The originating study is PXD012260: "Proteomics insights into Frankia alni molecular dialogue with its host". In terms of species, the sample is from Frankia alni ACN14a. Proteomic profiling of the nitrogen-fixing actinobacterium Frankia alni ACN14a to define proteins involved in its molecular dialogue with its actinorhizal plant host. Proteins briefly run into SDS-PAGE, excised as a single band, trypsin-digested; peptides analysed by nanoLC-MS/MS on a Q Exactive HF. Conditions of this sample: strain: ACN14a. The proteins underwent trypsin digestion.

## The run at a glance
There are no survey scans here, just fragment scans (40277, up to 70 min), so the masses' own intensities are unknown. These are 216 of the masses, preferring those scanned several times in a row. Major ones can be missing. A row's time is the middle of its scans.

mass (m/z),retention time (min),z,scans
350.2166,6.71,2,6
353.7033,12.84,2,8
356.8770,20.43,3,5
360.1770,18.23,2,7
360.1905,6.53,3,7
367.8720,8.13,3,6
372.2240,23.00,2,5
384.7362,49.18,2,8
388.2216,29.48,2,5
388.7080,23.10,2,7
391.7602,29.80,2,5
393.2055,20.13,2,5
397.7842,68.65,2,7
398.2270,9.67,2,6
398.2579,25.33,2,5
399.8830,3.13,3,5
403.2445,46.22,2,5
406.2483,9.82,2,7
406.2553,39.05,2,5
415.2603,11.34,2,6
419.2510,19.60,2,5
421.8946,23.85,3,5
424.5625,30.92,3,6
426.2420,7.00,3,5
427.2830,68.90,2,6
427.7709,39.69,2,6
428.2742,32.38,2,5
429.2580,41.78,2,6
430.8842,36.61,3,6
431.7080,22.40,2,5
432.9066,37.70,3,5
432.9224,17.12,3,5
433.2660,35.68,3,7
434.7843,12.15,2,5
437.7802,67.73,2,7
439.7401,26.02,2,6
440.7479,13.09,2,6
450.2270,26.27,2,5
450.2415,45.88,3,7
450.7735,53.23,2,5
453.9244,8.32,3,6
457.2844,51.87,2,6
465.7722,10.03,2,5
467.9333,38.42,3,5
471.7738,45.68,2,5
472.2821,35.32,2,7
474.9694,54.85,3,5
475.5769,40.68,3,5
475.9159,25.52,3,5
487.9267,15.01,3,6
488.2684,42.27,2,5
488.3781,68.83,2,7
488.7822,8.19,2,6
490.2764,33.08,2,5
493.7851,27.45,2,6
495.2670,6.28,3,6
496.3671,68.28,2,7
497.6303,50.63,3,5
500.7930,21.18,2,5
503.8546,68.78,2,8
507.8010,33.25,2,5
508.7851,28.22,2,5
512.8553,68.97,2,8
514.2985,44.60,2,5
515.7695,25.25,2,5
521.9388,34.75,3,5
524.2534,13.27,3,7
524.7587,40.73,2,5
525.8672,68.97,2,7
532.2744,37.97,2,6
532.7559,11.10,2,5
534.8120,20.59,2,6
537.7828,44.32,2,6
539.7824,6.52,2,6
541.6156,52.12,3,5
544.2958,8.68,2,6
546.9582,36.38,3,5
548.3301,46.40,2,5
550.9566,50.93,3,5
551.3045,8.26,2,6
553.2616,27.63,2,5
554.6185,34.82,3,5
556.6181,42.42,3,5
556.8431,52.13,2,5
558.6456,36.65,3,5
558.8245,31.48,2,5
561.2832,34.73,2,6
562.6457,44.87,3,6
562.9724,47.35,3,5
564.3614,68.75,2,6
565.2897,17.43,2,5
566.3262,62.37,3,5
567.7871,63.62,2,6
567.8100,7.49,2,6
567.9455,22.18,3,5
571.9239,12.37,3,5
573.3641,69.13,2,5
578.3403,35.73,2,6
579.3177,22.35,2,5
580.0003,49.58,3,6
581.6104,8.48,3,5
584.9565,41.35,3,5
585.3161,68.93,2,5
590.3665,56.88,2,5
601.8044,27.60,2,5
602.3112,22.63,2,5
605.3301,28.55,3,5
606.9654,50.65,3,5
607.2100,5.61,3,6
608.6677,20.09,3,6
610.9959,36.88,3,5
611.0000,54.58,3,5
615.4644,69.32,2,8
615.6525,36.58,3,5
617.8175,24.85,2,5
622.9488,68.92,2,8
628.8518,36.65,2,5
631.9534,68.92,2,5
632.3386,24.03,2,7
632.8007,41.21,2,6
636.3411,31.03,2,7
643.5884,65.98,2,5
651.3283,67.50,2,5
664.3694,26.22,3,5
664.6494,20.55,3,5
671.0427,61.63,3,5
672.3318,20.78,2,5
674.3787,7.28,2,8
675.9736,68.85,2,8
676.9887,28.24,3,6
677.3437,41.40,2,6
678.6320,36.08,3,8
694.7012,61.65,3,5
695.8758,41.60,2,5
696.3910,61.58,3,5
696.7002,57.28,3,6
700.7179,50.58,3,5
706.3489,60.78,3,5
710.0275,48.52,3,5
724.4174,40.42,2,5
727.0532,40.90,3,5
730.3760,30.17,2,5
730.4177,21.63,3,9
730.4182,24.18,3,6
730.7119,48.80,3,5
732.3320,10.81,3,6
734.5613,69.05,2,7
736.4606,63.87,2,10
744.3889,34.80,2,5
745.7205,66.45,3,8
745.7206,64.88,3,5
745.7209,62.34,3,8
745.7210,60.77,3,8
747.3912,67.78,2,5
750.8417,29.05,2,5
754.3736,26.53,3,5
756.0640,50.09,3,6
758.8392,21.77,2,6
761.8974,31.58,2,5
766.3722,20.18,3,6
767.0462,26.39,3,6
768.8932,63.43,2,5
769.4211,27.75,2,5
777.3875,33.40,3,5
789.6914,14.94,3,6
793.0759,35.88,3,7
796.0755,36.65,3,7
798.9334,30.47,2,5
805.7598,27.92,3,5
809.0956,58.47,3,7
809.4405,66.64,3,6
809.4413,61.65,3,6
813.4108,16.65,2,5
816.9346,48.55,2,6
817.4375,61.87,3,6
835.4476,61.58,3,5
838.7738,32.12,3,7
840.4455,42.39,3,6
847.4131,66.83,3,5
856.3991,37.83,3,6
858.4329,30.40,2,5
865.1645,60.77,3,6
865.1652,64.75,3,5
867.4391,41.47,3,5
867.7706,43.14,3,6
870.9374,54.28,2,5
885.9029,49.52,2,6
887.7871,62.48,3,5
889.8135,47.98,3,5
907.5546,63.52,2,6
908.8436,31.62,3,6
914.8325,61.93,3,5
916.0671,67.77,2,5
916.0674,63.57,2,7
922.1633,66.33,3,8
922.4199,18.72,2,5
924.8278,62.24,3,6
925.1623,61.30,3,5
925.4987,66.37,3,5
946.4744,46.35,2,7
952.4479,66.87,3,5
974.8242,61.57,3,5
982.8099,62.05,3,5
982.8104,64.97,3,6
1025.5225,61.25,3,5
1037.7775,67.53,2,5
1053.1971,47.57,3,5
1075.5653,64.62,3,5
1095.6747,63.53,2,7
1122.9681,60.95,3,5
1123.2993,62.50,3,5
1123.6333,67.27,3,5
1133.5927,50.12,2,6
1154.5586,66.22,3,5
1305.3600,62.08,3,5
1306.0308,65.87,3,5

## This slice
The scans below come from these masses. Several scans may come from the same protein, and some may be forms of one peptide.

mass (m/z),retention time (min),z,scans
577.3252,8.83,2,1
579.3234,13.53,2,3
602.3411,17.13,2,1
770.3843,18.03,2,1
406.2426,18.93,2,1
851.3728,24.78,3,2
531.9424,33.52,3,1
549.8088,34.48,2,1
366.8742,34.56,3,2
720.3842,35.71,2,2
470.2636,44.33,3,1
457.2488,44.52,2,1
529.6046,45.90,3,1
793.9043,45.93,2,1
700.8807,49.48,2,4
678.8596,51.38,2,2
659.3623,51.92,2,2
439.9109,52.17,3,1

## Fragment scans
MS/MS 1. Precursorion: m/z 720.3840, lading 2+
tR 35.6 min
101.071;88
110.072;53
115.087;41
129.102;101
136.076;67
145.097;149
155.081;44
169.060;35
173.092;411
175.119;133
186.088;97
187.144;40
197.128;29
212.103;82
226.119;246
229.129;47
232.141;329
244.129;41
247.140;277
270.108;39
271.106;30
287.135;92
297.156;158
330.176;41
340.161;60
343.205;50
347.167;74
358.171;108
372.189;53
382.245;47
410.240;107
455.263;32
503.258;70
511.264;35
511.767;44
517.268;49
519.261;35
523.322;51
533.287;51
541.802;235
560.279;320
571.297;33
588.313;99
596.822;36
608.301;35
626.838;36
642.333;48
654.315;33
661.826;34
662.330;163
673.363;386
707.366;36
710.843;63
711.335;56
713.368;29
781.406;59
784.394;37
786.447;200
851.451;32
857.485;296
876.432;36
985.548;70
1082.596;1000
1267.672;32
Peptide call: ATGQPQAIIGGVDGR (0.99)
Peak labels: y11 (1082.596), b2 (173.092), y7 (673.363), y2 (232.141), y6 (560.279), y9 (857.485), internal QP (226.119), y11(2+) (541.802), y8 (786.447), internal PQA (297.156), a2 (145.097), y1 (175.119), b4 (358.171), internal PQAI (410.240), internal GQ (186.088), internal TGQ (287.135), imm. Q (101.071), b3-H2O (212.103), y3 (347.167), y5 (503.258), y10 (985.548), b4-H2O (340.161), y11-NH3(2+) (533.287), internal PQAII (523.322), b2-H2O (155.081), a4 (330.176), y12-H2O(2+) (596.822), b7 (654.315), y13 (1267.672)

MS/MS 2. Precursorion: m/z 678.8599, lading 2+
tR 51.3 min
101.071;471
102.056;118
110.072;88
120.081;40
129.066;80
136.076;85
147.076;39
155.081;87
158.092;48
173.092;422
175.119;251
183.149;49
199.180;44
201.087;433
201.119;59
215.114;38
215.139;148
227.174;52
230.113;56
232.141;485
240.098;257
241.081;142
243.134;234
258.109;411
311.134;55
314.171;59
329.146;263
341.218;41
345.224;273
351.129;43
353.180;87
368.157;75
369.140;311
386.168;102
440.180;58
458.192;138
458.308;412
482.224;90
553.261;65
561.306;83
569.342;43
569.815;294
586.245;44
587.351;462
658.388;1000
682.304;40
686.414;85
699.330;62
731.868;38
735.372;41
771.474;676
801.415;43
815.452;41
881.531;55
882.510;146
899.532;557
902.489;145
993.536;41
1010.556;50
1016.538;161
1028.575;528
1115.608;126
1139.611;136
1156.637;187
Peptide call: AEQEQLAELLGR (0.99)
Peak labels: y6 (658.388), y7 (771.474), y8 (899.532), y9 (1028.575), y2 (232.141), imm. Q (101.071), y5 (587.351), b2 (201.087), a2 (173.092), y4 (458.308), internal EQ (258.109), y10-H2O(2+) (569.815), y3 (345.224), b3 (329.146), internal EQ-H2O (240.098), y1 (175.119), internal EL (243.134), y10 (1156.637), internal EL-CO (215.139), y8-NH3 (882.510), b4 (458.192), y10-NH3 (1139.611), imm. E (102.056), internal QEQ (386.168), internal QEQ-H2O (368.157), b6 (699.330), internal LAE (314.171), b4-H2O (440.180), internal EQ-CO (230.113), b3-H2O (311.134), internal LL (227.174), y9-H2O (1010.556), y1-NH3 (158.092), b5 (586.245), internal LL-CO (199.180), y5-H2O (569.342), b6-NH3 (682.304), y2-NH3 (215.114)

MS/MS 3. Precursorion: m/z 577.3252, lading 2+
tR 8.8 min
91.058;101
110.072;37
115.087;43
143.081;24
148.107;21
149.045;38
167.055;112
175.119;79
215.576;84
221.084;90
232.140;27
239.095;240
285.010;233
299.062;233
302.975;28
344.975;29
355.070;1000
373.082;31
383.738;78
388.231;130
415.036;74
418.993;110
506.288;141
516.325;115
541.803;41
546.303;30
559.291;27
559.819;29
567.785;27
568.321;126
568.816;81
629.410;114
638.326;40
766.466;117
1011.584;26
Peptide call: AASGTHLKGVGR (0.99)
Peak labels: y10(2+) (506.288), y4 (388.231), precursor-H2O(2+) (568.321), y7 (766.466), y5 (516.325), y6 (629.410), precursor-NH3(2+) (568.816), y1 (175.119), y7(2+) (383.738), a2 (115.087), y11(2+) (541.803), b7 (638.326), imm. H (110.072), y2 (232.140), b2 (143.081)

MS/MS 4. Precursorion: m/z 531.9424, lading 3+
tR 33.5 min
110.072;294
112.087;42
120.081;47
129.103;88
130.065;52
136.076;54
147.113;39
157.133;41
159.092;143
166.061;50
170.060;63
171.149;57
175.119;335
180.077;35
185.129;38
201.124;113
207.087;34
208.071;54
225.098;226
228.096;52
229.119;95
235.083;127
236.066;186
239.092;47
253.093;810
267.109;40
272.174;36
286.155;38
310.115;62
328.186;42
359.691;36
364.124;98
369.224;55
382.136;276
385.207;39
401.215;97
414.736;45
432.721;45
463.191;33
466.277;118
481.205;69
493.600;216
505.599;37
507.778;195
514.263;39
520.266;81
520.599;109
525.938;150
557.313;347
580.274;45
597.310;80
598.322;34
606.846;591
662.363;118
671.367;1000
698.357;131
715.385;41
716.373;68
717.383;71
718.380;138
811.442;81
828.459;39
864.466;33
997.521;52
Peptide call: DHEVVWLTGRPER (0.99)
Peak labels: y11(2+) (671.367), b2 (253.093), y10(2+) (606.846), y4 (557.313), y1 (175.119), imm. H (110.072), b3 (382.136), a2 (225.098), y12(3+) (493.600), y8(2+) (507.778), precursor-H2O(3+) (525.938), imm. W (159.092), y6-NH3 (698.357), b2-H2O (235.083), y11-H2O(2+) (662.363), internal EV-CO (201.124), b3-H2O (364.124), y3 (401.215), internal EV (229.119), y7-NH3 (811.442), b10(2+) (597.310), b4 (481.205), y8-NH3 (997.521), y7(2+) (414.736), b5 (580.274), internal EVV (328.186), imm. R-NH3 (112.087), y6 (715.385), internal HE (267.109), internal EVVW (514.263), y2-H2O (286.155), b4-H2O (463.191)

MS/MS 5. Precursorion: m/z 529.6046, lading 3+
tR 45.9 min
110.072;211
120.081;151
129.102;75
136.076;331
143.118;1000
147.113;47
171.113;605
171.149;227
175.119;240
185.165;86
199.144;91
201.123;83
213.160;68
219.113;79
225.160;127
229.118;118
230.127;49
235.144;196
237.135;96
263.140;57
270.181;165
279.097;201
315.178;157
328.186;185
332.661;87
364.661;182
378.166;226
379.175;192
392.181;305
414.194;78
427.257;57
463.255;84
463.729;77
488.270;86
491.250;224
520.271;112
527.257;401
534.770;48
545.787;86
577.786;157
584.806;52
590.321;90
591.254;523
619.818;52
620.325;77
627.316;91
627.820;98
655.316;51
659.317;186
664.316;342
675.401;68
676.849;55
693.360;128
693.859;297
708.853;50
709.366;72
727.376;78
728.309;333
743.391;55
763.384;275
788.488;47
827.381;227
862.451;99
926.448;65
Peptide call: GLVYDLVVHPDGM(ox)R (0.99)
Peak labels: a2 (143.118), b2 (171.113), y5 (591.254), y5-CH4SO (527.257), y6-CH4SO (664.316), y6 (728.309), imm. Y (136.076), internal YDL (392.181), y7-CH4SO (763.384), y1 (175.119), y7 (827.381), internal VV-CO (171.149), internal VYD (378.166), internal LVYD (491.250), imm. H (110.072), internal YD (279.097), internal VY-CO (235.144), y3 (379.175), y11(2+) (659.317), internal DLV (328.186), y6(2+) (364.661), b3 (270.181), y3-CH4SO (315.178), y10(2+) (577.786), internal DL (229.118), y9(2+) (520.271), y8-CH4SO (862.451), y11-CH4SO(2+) isotope (627.820), internal VH (237.135), y11-CH4SO(2+) (627.316), internal VV (199.144), y6-CH4SO(2+) (332.661), y9-CH4SO(2+) (488.270), internal LV-CO (185.165), y10-CH4SO(2+) (545.787), internal DL-CO (201.123), y7(2+) (414.194), y8(2+) (463.729), internal LV (213.160), y8 (926.448), internal VY (263.140), internal DLVV (427.257), y12-CH4SO(2+) (676.849), y12(2+) (708.853)

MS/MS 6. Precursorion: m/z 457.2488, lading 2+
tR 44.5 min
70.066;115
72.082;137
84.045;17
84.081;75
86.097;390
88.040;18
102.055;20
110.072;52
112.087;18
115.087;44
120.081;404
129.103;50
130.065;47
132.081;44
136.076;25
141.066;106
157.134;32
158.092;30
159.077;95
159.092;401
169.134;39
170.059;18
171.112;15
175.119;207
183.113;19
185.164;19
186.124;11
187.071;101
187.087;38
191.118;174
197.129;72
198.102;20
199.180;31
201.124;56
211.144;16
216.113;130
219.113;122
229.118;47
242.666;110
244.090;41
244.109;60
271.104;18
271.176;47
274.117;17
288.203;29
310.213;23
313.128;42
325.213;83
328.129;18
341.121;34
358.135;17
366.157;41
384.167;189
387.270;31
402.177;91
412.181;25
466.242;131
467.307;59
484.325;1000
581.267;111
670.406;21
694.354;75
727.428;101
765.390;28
Peptide call: ADGWPVLR (0.99)
Peak labels: y4 (484.325), imm. W (159.092), imm. L/I (86.097), y1 (175.119), imm. V (72.082), internal GW-CO (216.113), imm. P (70.066), y4(2+) (242.666), b2 (187.071), y6 (727.428), a2 (159.077), internal PV (197.129), internal GW (244.109), y2-NH3 (271.176), b3 (244.090), internal PV-CO (169.134), y3 (387.270), y1-NH3 (158.092), y2 (288.203), internal PVL (310.213), y5 (670.406), imm. R-NH3 (112.087), imm. D (88.040)
Probable co-eluting peptide: FAIDGFSR, 2+, precursor 456.73. Ions: b2 (219.113), y4 (466.242), y5 (581.267), y6 (694.354), y7 (765.390)

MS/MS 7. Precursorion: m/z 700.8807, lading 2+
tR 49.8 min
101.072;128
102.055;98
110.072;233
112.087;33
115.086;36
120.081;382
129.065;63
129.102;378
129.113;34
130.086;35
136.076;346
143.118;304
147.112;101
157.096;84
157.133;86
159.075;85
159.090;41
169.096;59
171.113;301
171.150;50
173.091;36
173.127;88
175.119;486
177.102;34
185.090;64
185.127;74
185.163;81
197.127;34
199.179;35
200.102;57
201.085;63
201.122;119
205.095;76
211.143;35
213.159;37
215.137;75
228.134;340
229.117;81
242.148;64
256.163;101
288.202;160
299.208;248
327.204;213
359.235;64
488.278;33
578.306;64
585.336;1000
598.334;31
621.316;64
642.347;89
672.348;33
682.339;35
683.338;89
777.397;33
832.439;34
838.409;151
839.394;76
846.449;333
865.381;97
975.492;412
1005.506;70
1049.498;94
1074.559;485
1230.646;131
Peptide call: AIAAVDAMLAEVAR (0.20) or TGAARGQGRADALR at M+1 (0.10)
Peak labels (top candidate): y1 (175.119), y10 (1074.559), y9 (975.492), a4 (299.208), b4 (327.204), b3 (256.163), imm. E (102.055), a2 (157.133), b2 (185.127), internal AAV (242.148), imm. R (129.113), imm. R-NH3 (112.087)

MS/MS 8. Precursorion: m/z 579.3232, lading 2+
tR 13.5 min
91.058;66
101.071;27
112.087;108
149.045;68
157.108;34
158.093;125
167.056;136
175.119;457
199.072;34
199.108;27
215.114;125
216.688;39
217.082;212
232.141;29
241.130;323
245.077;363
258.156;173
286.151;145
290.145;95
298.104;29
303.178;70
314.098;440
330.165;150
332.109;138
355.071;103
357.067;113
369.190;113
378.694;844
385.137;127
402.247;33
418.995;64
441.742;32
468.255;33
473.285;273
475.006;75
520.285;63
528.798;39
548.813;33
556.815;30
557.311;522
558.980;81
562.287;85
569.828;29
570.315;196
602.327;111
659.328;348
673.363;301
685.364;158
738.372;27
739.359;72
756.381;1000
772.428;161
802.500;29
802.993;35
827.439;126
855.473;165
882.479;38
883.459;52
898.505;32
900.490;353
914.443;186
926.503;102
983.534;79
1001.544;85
Peptide call: none found

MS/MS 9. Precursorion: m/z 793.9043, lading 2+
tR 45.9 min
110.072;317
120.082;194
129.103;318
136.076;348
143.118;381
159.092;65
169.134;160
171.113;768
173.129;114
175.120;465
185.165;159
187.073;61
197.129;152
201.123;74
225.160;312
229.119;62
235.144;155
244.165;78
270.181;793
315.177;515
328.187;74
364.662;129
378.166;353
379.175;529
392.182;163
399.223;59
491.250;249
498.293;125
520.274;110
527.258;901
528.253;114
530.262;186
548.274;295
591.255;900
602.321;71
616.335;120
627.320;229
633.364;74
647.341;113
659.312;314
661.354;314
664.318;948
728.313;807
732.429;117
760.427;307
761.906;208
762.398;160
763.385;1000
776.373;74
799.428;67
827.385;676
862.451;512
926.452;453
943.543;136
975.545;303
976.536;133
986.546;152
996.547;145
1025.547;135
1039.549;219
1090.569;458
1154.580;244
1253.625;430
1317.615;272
The same neutral mass as scan 5, at another charge and at about the same time. The peaks in common include that scan's y1, y3, y5, y6, y7, y8, y9(2+) and y11(2+).
Peptide call: GLVYDLVVHPDGM(ox)R (0.99)
Peak labels: y7-CH4SO (763.385), y6-CH4SO (664.318), y5-CH4SO (527.258), y5 (591.255), y6 (728.313), b3 (270.181), b2 (171.113), y7 (827.385), y3 (379.175), y3-CH4SO (315.177), y8-CH4SO (862.451), y1 (175.120), y10-CH4SO (1090.569), y8 (926.452), y11-CH4SO (1253.625), a2 (143.118), internal VYD (378.166), imm. Y (136.076), imm. H (110.072), b6 (661.354), y11(2+) (659.312), b7 (760.427), b5 (548.274), y11 (1317.615), internal LVYD (491.250), y10 (1154.580), y11-CH4SO(2+) (627.320), y9 (1039.549), precursor-CH4SO(2+) (761.906), b5-H2O (530.262), internal YDL (392.182), b9 (996.547), a7 (732.429), y9(2+) (520.274), internal DLV (328.187), internal DL-CO (201.123), a6 (633.364), internal DL (229.119)

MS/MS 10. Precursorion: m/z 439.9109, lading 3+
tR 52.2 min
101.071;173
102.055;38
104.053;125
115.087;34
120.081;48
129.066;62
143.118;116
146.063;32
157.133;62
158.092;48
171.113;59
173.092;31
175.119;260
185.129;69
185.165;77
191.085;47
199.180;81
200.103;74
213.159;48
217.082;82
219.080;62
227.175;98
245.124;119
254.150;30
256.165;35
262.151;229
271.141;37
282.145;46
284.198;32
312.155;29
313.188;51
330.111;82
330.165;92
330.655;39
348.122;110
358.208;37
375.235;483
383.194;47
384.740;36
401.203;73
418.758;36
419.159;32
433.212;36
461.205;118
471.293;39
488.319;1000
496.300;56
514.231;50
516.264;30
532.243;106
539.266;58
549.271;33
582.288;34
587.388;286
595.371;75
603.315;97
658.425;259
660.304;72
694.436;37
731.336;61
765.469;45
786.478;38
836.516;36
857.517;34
Peptide call: MSELAQAVLLSR (0.99)
Peak labels: y4 (488.319), y3 (375.235), y5 (587.388), y1 (175.119), y6 (658.425), y2 (262.151), imm. Q (101.071), imm. M (104.053), y2-NH3 (245.124), b4 (461.205), internal AV-CO (143.118), b3 (348.122), b5 (532.243), internal LL (227.175), internal SEL (330.165), internal SE (217.082), b3-H2O (330.111), internal LL-CO (199.180), internal VL-CO (185.165), internal AQ (200.103), internal SELA (401.203), b6 (660.304), internal LA (185.129), internal LA-CO (157.133), b2 (219.080), b7 (731.336), internal AV (171.113), internal LAQ (313.188), b5-H2O (514.231), internal VL (213.159), y1-NH3 (158.092), a2 (191.085), y4-NH3 (471.293), y7 (786.478), imm. E (102.055), y3-NH3 (358.208), internal AQA (271.141), y7-H2O(2+) (384.740), a4 (433.212), y8 (857.517), internal AVL (284.198), internal SEL-H2O (312.155)

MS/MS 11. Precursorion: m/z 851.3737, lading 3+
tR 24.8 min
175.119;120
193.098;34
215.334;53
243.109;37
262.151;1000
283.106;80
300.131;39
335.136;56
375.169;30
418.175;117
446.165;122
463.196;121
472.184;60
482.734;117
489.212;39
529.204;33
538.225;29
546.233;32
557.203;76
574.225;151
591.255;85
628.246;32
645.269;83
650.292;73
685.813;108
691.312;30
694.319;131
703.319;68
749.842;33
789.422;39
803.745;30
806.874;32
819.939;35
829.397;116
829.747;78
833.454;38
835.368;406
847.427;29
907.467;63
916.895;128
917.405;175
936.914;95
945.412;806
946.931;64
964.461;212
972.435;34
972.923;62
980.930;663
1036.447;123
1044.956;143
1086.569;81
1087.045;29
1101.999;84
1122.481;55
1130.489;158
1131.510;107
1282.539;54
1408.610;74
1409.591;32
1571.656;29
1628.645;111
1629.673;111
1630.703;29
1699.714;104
Peptide call: unidentified

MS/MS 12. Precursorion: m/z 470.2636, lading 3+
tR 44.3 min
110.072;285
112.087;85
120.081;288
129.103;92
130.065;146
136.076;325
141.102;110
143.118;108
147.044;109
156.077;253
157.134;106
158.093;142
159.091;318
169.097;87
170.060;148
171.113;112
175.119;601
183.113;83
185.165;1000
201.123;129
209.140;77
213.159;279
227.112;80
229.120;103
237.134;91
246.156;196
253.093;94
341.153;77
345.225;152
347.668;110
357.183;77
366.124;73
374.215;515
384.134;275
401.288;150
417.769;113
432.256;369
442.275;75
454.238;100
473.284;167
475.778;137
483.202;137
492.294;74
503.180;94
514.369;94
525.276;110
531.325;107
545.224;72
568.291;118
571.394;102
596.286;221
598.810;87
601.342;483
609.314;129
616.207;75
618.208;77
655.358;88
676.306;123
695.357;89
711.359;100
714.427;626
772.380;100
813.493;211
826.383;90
Peptide call: VLMDHVLGAVGAAR (0.99)
Peak labels: a2 (185.165), y8 (714.427), y1 (175.119), y4 (374.215), y7 (601.342), imm. H (110.072), b2 (213.159), internal MDH (384.134), b5 (596.286), y9 (813.493), y2 (246.156), y5 (473.284), y1-NH3 (158.093), internal MDHV (483.202), y10(2+) (475.778), a5 (568.291), internal LG (171.113), internal LG-CO (143.118), internal DH (253.093), internal HV (237.134), b6 (695.357), y13(2+) (655.358), y12(2+) (598.810), imm. R-NH3 (112.087), internal HV-CO (209.140)

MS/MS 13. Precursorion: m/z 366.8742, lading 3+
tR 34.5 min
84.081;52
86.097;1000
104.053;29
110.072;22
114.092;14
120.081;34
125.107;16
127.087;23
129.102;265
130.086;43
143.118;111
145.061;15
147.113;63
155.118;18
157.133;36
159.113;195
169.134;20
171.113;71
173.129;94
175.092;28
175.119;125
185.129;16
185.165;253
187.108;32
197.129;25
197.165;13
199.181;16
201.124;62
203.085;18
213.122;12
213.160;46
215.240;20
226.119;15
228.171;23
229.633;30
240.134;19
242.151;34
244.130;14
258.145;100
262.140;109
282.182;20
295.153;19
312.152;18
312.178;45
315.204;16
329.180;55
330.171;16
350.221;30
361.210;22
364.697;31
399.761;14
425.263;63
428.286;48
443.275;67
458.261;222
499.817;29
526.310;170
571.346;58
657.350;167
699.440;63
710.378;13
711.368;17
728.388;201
Peptide call: LSGLAMTLHR (0.99)
Peak labels: imm. L/I (86.097), y6 (728.388), y4 (526.310), y5 (657.350), y1 (175.119), internal GL-CO (143.118), b3 (258.145), a2 (173.129), internal GL (171.113), y3 (425.263), b2 (201.124), y5(2+) (329.180), y2 (312.178), internal LA-CO (157.133), internal GLA (242.151), y6(2+) (364.697), imm. M (104.053), internal AM-CO (175.092), imm. H (110.072), y2-NH3 (295.153), b3-H2O (240.134), internal AM (203.085), y6-NH3 (711.368), internal LA (185.129), internal SG (145.061), y6-H2O (710.378)
Probable co-eluting peptide: VISVKIPVDK, 3+, precursor 366.57. Ions: y1 (147.113), b2 (213.160), y2 (262.140), y3 (361.210), y4 (458.261), y5 (571.346), y6 (699.440)

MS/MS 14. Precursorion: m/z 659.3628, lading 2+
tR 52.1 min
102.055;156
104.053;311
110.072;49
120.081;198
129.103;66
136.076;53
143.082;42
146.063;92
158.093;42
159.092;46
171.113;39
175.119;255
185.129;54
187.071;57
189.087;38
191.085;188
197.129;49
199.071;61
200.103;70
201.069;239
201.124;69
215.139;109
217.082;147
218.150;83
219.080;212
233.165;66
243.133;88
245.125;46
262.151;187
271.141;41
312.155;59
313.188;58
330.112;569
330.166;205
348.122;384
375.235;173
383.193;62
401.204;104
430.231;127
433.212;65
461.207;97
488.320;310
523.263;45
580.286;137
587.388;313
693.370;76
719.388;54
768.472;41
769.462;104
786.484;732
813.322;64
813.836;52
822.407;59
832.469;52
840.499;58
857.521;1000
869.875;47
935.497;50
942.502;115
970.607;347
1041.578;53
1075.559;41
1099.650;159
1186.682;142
The same neutral mass as scan 10, in a different charge state and at about the same time. Recurring here: scan 10's b4, y1, y2, y3, y4, y5, y7 and y8.
Peptide call: MSELAQAVLLSR (0.99)
Peak labels: y8 (857.521), y7 (786.484), b3-H2O (330.112), b3 (348.122), y9 (970.607), y5 (587.388), imm. M (104.053), y4 (488.320), y1 (175.119), b2-H2O (201.069), b2 (219.080), internal SEL (330.166), a2 (191.085), y2 (262.151), y3 (375.235), y10 (1099.650), imm. E (102.055), internal SE (217.082), y11 (1186.682), internal EL-CO (215.139), internal SELA (401.204), y7-NH3 (769.462), b4 (461.207), internal EL (243.133), internal AQ (200.103), internal LS (201.124), a4 (433.212), internal SE-H2O (199.071), internal SEL-H2O (312.155), internal LAQ (313.188), y8-NH3 (840.499), internal LA (185.129), y2-NH3 (245.125), y1-NH3 (158.093), y7-H2O (768.472), internal AQA (271.141), internal AV (171.113), internal SE-CO (189.087)

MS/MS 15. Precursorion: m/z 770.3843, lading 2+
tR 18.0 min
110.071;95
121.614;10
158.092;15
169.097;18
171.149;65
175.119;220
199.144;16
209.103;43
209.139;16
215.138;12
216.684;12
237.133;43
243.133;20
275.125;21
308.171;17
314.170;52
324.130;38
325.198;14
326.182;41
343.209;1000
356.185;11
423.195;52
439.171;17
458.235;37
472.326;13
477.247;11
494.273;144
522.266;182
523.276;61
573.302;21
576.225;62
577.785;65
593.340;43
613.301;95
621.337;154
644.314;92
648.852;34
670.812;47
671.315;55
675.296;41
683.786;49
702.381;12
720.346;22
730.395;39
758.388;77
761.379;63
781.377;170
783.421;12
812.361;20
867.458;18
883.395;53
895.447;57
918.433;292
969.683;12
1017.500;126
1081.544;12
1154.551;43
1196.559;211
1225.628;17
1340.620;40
Peptide call: VVDAHVHHWDPAR at M+1 (0.99)
Peak labels: y3 (343.209), y7 (918.433), y1 (175.119), b10 (1196.559), b5 (522.266), y6 (781.377), b6 (621.337), a5 (494.273), y8 (1017.500), y10(2+) (613.301), imm. H (110.071), y5 (644.314), b7 (758.388), y9(2+) (577.785), a2 (171.149), precursor-NH3(2+) (761.379), b8 (895.447), y11(2+) isotope (671.315), b3 (314.170), internal VDAH (423.195), y11(2+) (670.812), internal HV (237.133), y9 (1154.551), a6 (593.340), internal AH (209.103), y3-NH3 (326.182), y11 (1340.620), a7 (730.395), internal DAH (324.130), y4 (458.235), y12(2+) (720.346), internal HH (275.125), internal PA (169.097), a8 (867.458), internal AHV (308.171), internal HWD (439.171), b2 (199.144), internal HV-CO (209.139), y1-NH3 (158.092), y3-H2O (325.198)

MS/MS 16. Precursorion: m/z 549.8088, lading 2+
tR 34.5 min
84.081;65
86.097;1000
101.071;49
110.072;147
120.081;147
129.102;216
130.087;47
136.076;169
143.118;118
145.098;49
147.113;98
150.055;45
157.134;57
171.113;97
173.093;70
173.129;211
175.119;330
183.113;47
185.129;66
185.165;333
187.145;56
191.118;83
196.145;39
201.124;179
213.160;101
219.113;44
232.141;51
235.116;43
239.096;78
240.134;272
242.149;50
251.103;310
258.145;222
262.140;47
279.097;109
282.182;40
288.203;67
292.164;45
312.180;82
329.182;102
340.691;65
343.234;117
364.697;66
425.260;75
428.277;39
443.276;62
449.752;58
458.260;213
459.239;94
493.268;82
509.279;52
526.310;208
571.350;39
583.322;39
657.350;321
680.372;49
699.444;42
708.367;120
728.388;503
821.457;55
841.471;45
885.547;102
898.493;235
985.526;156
Same neutral mass as scan 13, at another charge and at about the same time. The peaks in common include scan 13's y1, y2, y3, y4, y5, y5(2+), y6 and y6(2+).
Peptide call: LSGLAMTLHR (0.99)
Peak labels: imm. L/I (86.097), y6 (728.388), y1 (175.119), y5 (657.350), b3-H2O (240.134), y8 (898.493), b3 (258.145), a2 (173.129), y4 (526.310), b2 (201.124), y9 (985.526), imm. H (110.072), internal GL-CO (143.118), y5(2+) (329.182), internal GL (171.113), y9(2+) (493.268), y2 (312.180), y3 (425.260), y6(2+) (364.697), internal LA (185.129), y8(2+) (449.752), internal LA-CO (157.134), y4-NH3 (509.279), internal GLA (242.149), b2-H2O (183.113), y7 (841.471)

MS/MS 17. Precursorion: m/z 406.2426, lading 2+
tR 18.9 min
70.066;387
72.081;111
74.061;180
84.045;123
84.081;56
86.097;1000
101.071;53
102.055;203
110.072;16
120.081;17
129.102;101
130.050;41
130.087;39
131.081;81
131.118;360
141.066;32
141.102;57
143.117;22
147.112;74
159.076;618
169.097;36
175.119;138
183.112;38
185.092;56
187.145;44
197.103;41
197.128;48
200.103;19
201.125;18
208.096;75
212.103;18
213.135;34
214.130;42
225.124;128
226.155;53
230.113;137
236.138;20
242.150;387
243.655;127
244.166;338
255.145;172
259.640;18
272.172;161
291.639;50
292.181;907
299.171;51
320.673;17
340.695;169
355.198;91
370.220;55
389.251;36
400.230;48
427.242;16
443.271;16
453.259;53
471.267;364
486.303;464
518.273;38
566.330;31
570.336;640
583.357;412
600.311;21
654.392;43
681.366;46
Peptide call: LQVAQPR (0.99)
Peak labels: imm. L/I (86.097), y5 (570.336), imm. P (70.066), b2 (242.150), y4 (471.267), y2-NH3 (255.145), y2 (272.172), y1 (175.119), b2-NH3 (225.124), imm. Q-NH3 (84.045), imm. V (72.081), y4-H2O (453.259), imm. Q (101.071), internal QVA (299.171), y3 (400.230), y6-NH3 (681.366), y4(2+) (236.138)
Probable co-eluting peptide: TGAPPLTR, 2+, precursor 406.73. Ions: b2 (159.076), b3 (230.113), y3 (389.251), y4 (486.303), y5 (583.357), y6 (654.392)

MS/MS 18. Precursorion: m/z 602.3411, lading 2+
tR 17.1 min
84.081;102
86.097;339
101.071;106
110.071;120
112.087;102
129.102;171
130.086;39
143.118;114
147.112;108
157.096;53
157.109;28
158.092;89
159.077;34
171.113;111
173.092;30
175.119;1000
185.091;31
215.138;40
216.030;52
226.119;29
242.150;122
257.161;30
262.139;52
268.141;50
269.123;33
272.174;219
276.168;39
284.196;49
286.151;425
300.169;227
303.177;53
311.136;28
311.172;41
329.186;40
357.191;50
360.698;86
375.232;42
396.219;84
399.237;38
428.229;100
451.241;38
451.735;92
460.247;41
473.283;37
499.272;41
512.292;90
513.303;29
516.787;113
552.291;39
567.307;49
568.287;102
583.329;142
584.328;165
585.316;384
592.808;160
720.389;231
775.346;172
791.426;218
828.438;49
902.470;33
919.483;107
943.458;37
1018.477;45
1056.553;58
Peptide call: GLLQAHAHVTR at M+1 (0.99)
Peak labels: y1 (175.119), imm. L/I (86.097), y6 (720.389), y7 (791.426), y5 isotope (584.328), y5 (583.329), internal LQ (242.150), imm. H (110.071), a2 (143.118), y9(2+) (516.787), b2 (171.113), y8 (919.483), imm. Q (101.071), imm. R-NH3 (112.087), y8-NH3(2+) (451.735), y4 (512.292), y1-NH3 (158.092), y6(2+) (360.698), y7(2+) (396.219), b3 (284.196), b8 (828.438), y3 (375.232), y8(2+) (460.247), y2 (276.168), y8-H2O(2+) (451.241), y1-H2O (157.109)

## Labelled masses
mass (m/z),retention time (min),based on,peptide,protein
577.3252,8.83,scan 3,AASGTHLKGVGR,MarR-family transcriptional regulator (Q0RCW6)
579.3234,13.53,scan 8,unknown,-
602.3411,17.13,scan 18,GLLQAHAHVTR at M+1,MarR-family transcriptional regulator (Q0RCW6)
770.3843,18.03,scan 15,VVDAHVHHWDPAR at M+1,Amidohydrolase-related domain-containing protein (Q0REX9)
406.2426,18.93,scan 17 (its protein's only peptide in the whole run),LQVAQPR,MOSC domain-containing protein (Q0RJK6) (rests on one peptide)
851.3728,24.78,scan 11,unknown,-
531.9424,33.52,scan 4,DHEVVWLTGRPER,Polynucleotide kinase PNKP phosphatase domain-containing protein (Q0RNG1)
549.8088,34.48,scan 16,LSGLAMTLHR,Amidohydrolase-related domain-containing protein (Q0REX9)
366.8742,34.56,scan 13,LSGLAMTLHR,Amidohydrolase-related domain-containing protein (Q0REX9)
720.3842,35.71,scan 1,ATGQPQAIIGGVDGR,Amidohydrolase-related domain-containing protein (Q0REX9)
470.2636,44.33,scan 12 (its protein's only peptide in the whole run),VLMDHVLGAVGAAR,Phosphatase (Q0RJT3) (rests on one peptide)
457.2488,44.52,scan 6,ADGWPVLR,Polynucleotide kinase PNKP phosphatase domain-containing protein (Q0RNG1)
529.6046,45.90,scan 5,GLVYDLVVHPDGM(ox)R,Amidohydrolase-related domain-containing protein (Q0REX9)
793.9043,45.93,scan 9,GLVYDLVVHPDGM(ox)R,Amidohydrolase-related domain-containing protein (Q0REX9)
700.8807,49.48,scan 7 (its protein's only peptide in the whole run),AIAAVDAMLAEVAR (only a guess),"Uncharacterized protein (Q0RSF0), if the peptide is right (rests on one peptide)"
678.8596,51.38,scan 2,AEQEQLAELLGR,MarR-family transcriptional regulator (Q0RCW6)
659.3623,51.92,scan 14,MSELAQAVLLSR,MarR-family transcriptional regulator (Q0RCW6)
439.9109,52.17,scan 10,MSELAQAVLLSR,MarR-family transcriptional regulator (Q0RCW6)

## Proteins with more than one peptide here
- Scans 1, 5, 9, 13, 15 and 16: 4 peptides of Amidohydrolase-related domain-containing protein (FRAAL5340, Q0REX9). These scans cover residues 7-19, 88-102, 148-161 and 212-221 of its 291 residues.
- Scans 2, 3, 10, 14 and 18: 4 peptides of MarR-family transcriptional regulator (FRAAL6084, Q0RCW6). These scans cover residues 28-38, 71-82, 124-135 and 144-155 of its 173 residues.
- Scans 4 and 6: 2 peptides of Polynucleotide kinase PNKP phosphatase domain-containing protein (FRAAL2278, Q0RNG1). These scans cover residues 59-71 and 134-141 of its 161 residues.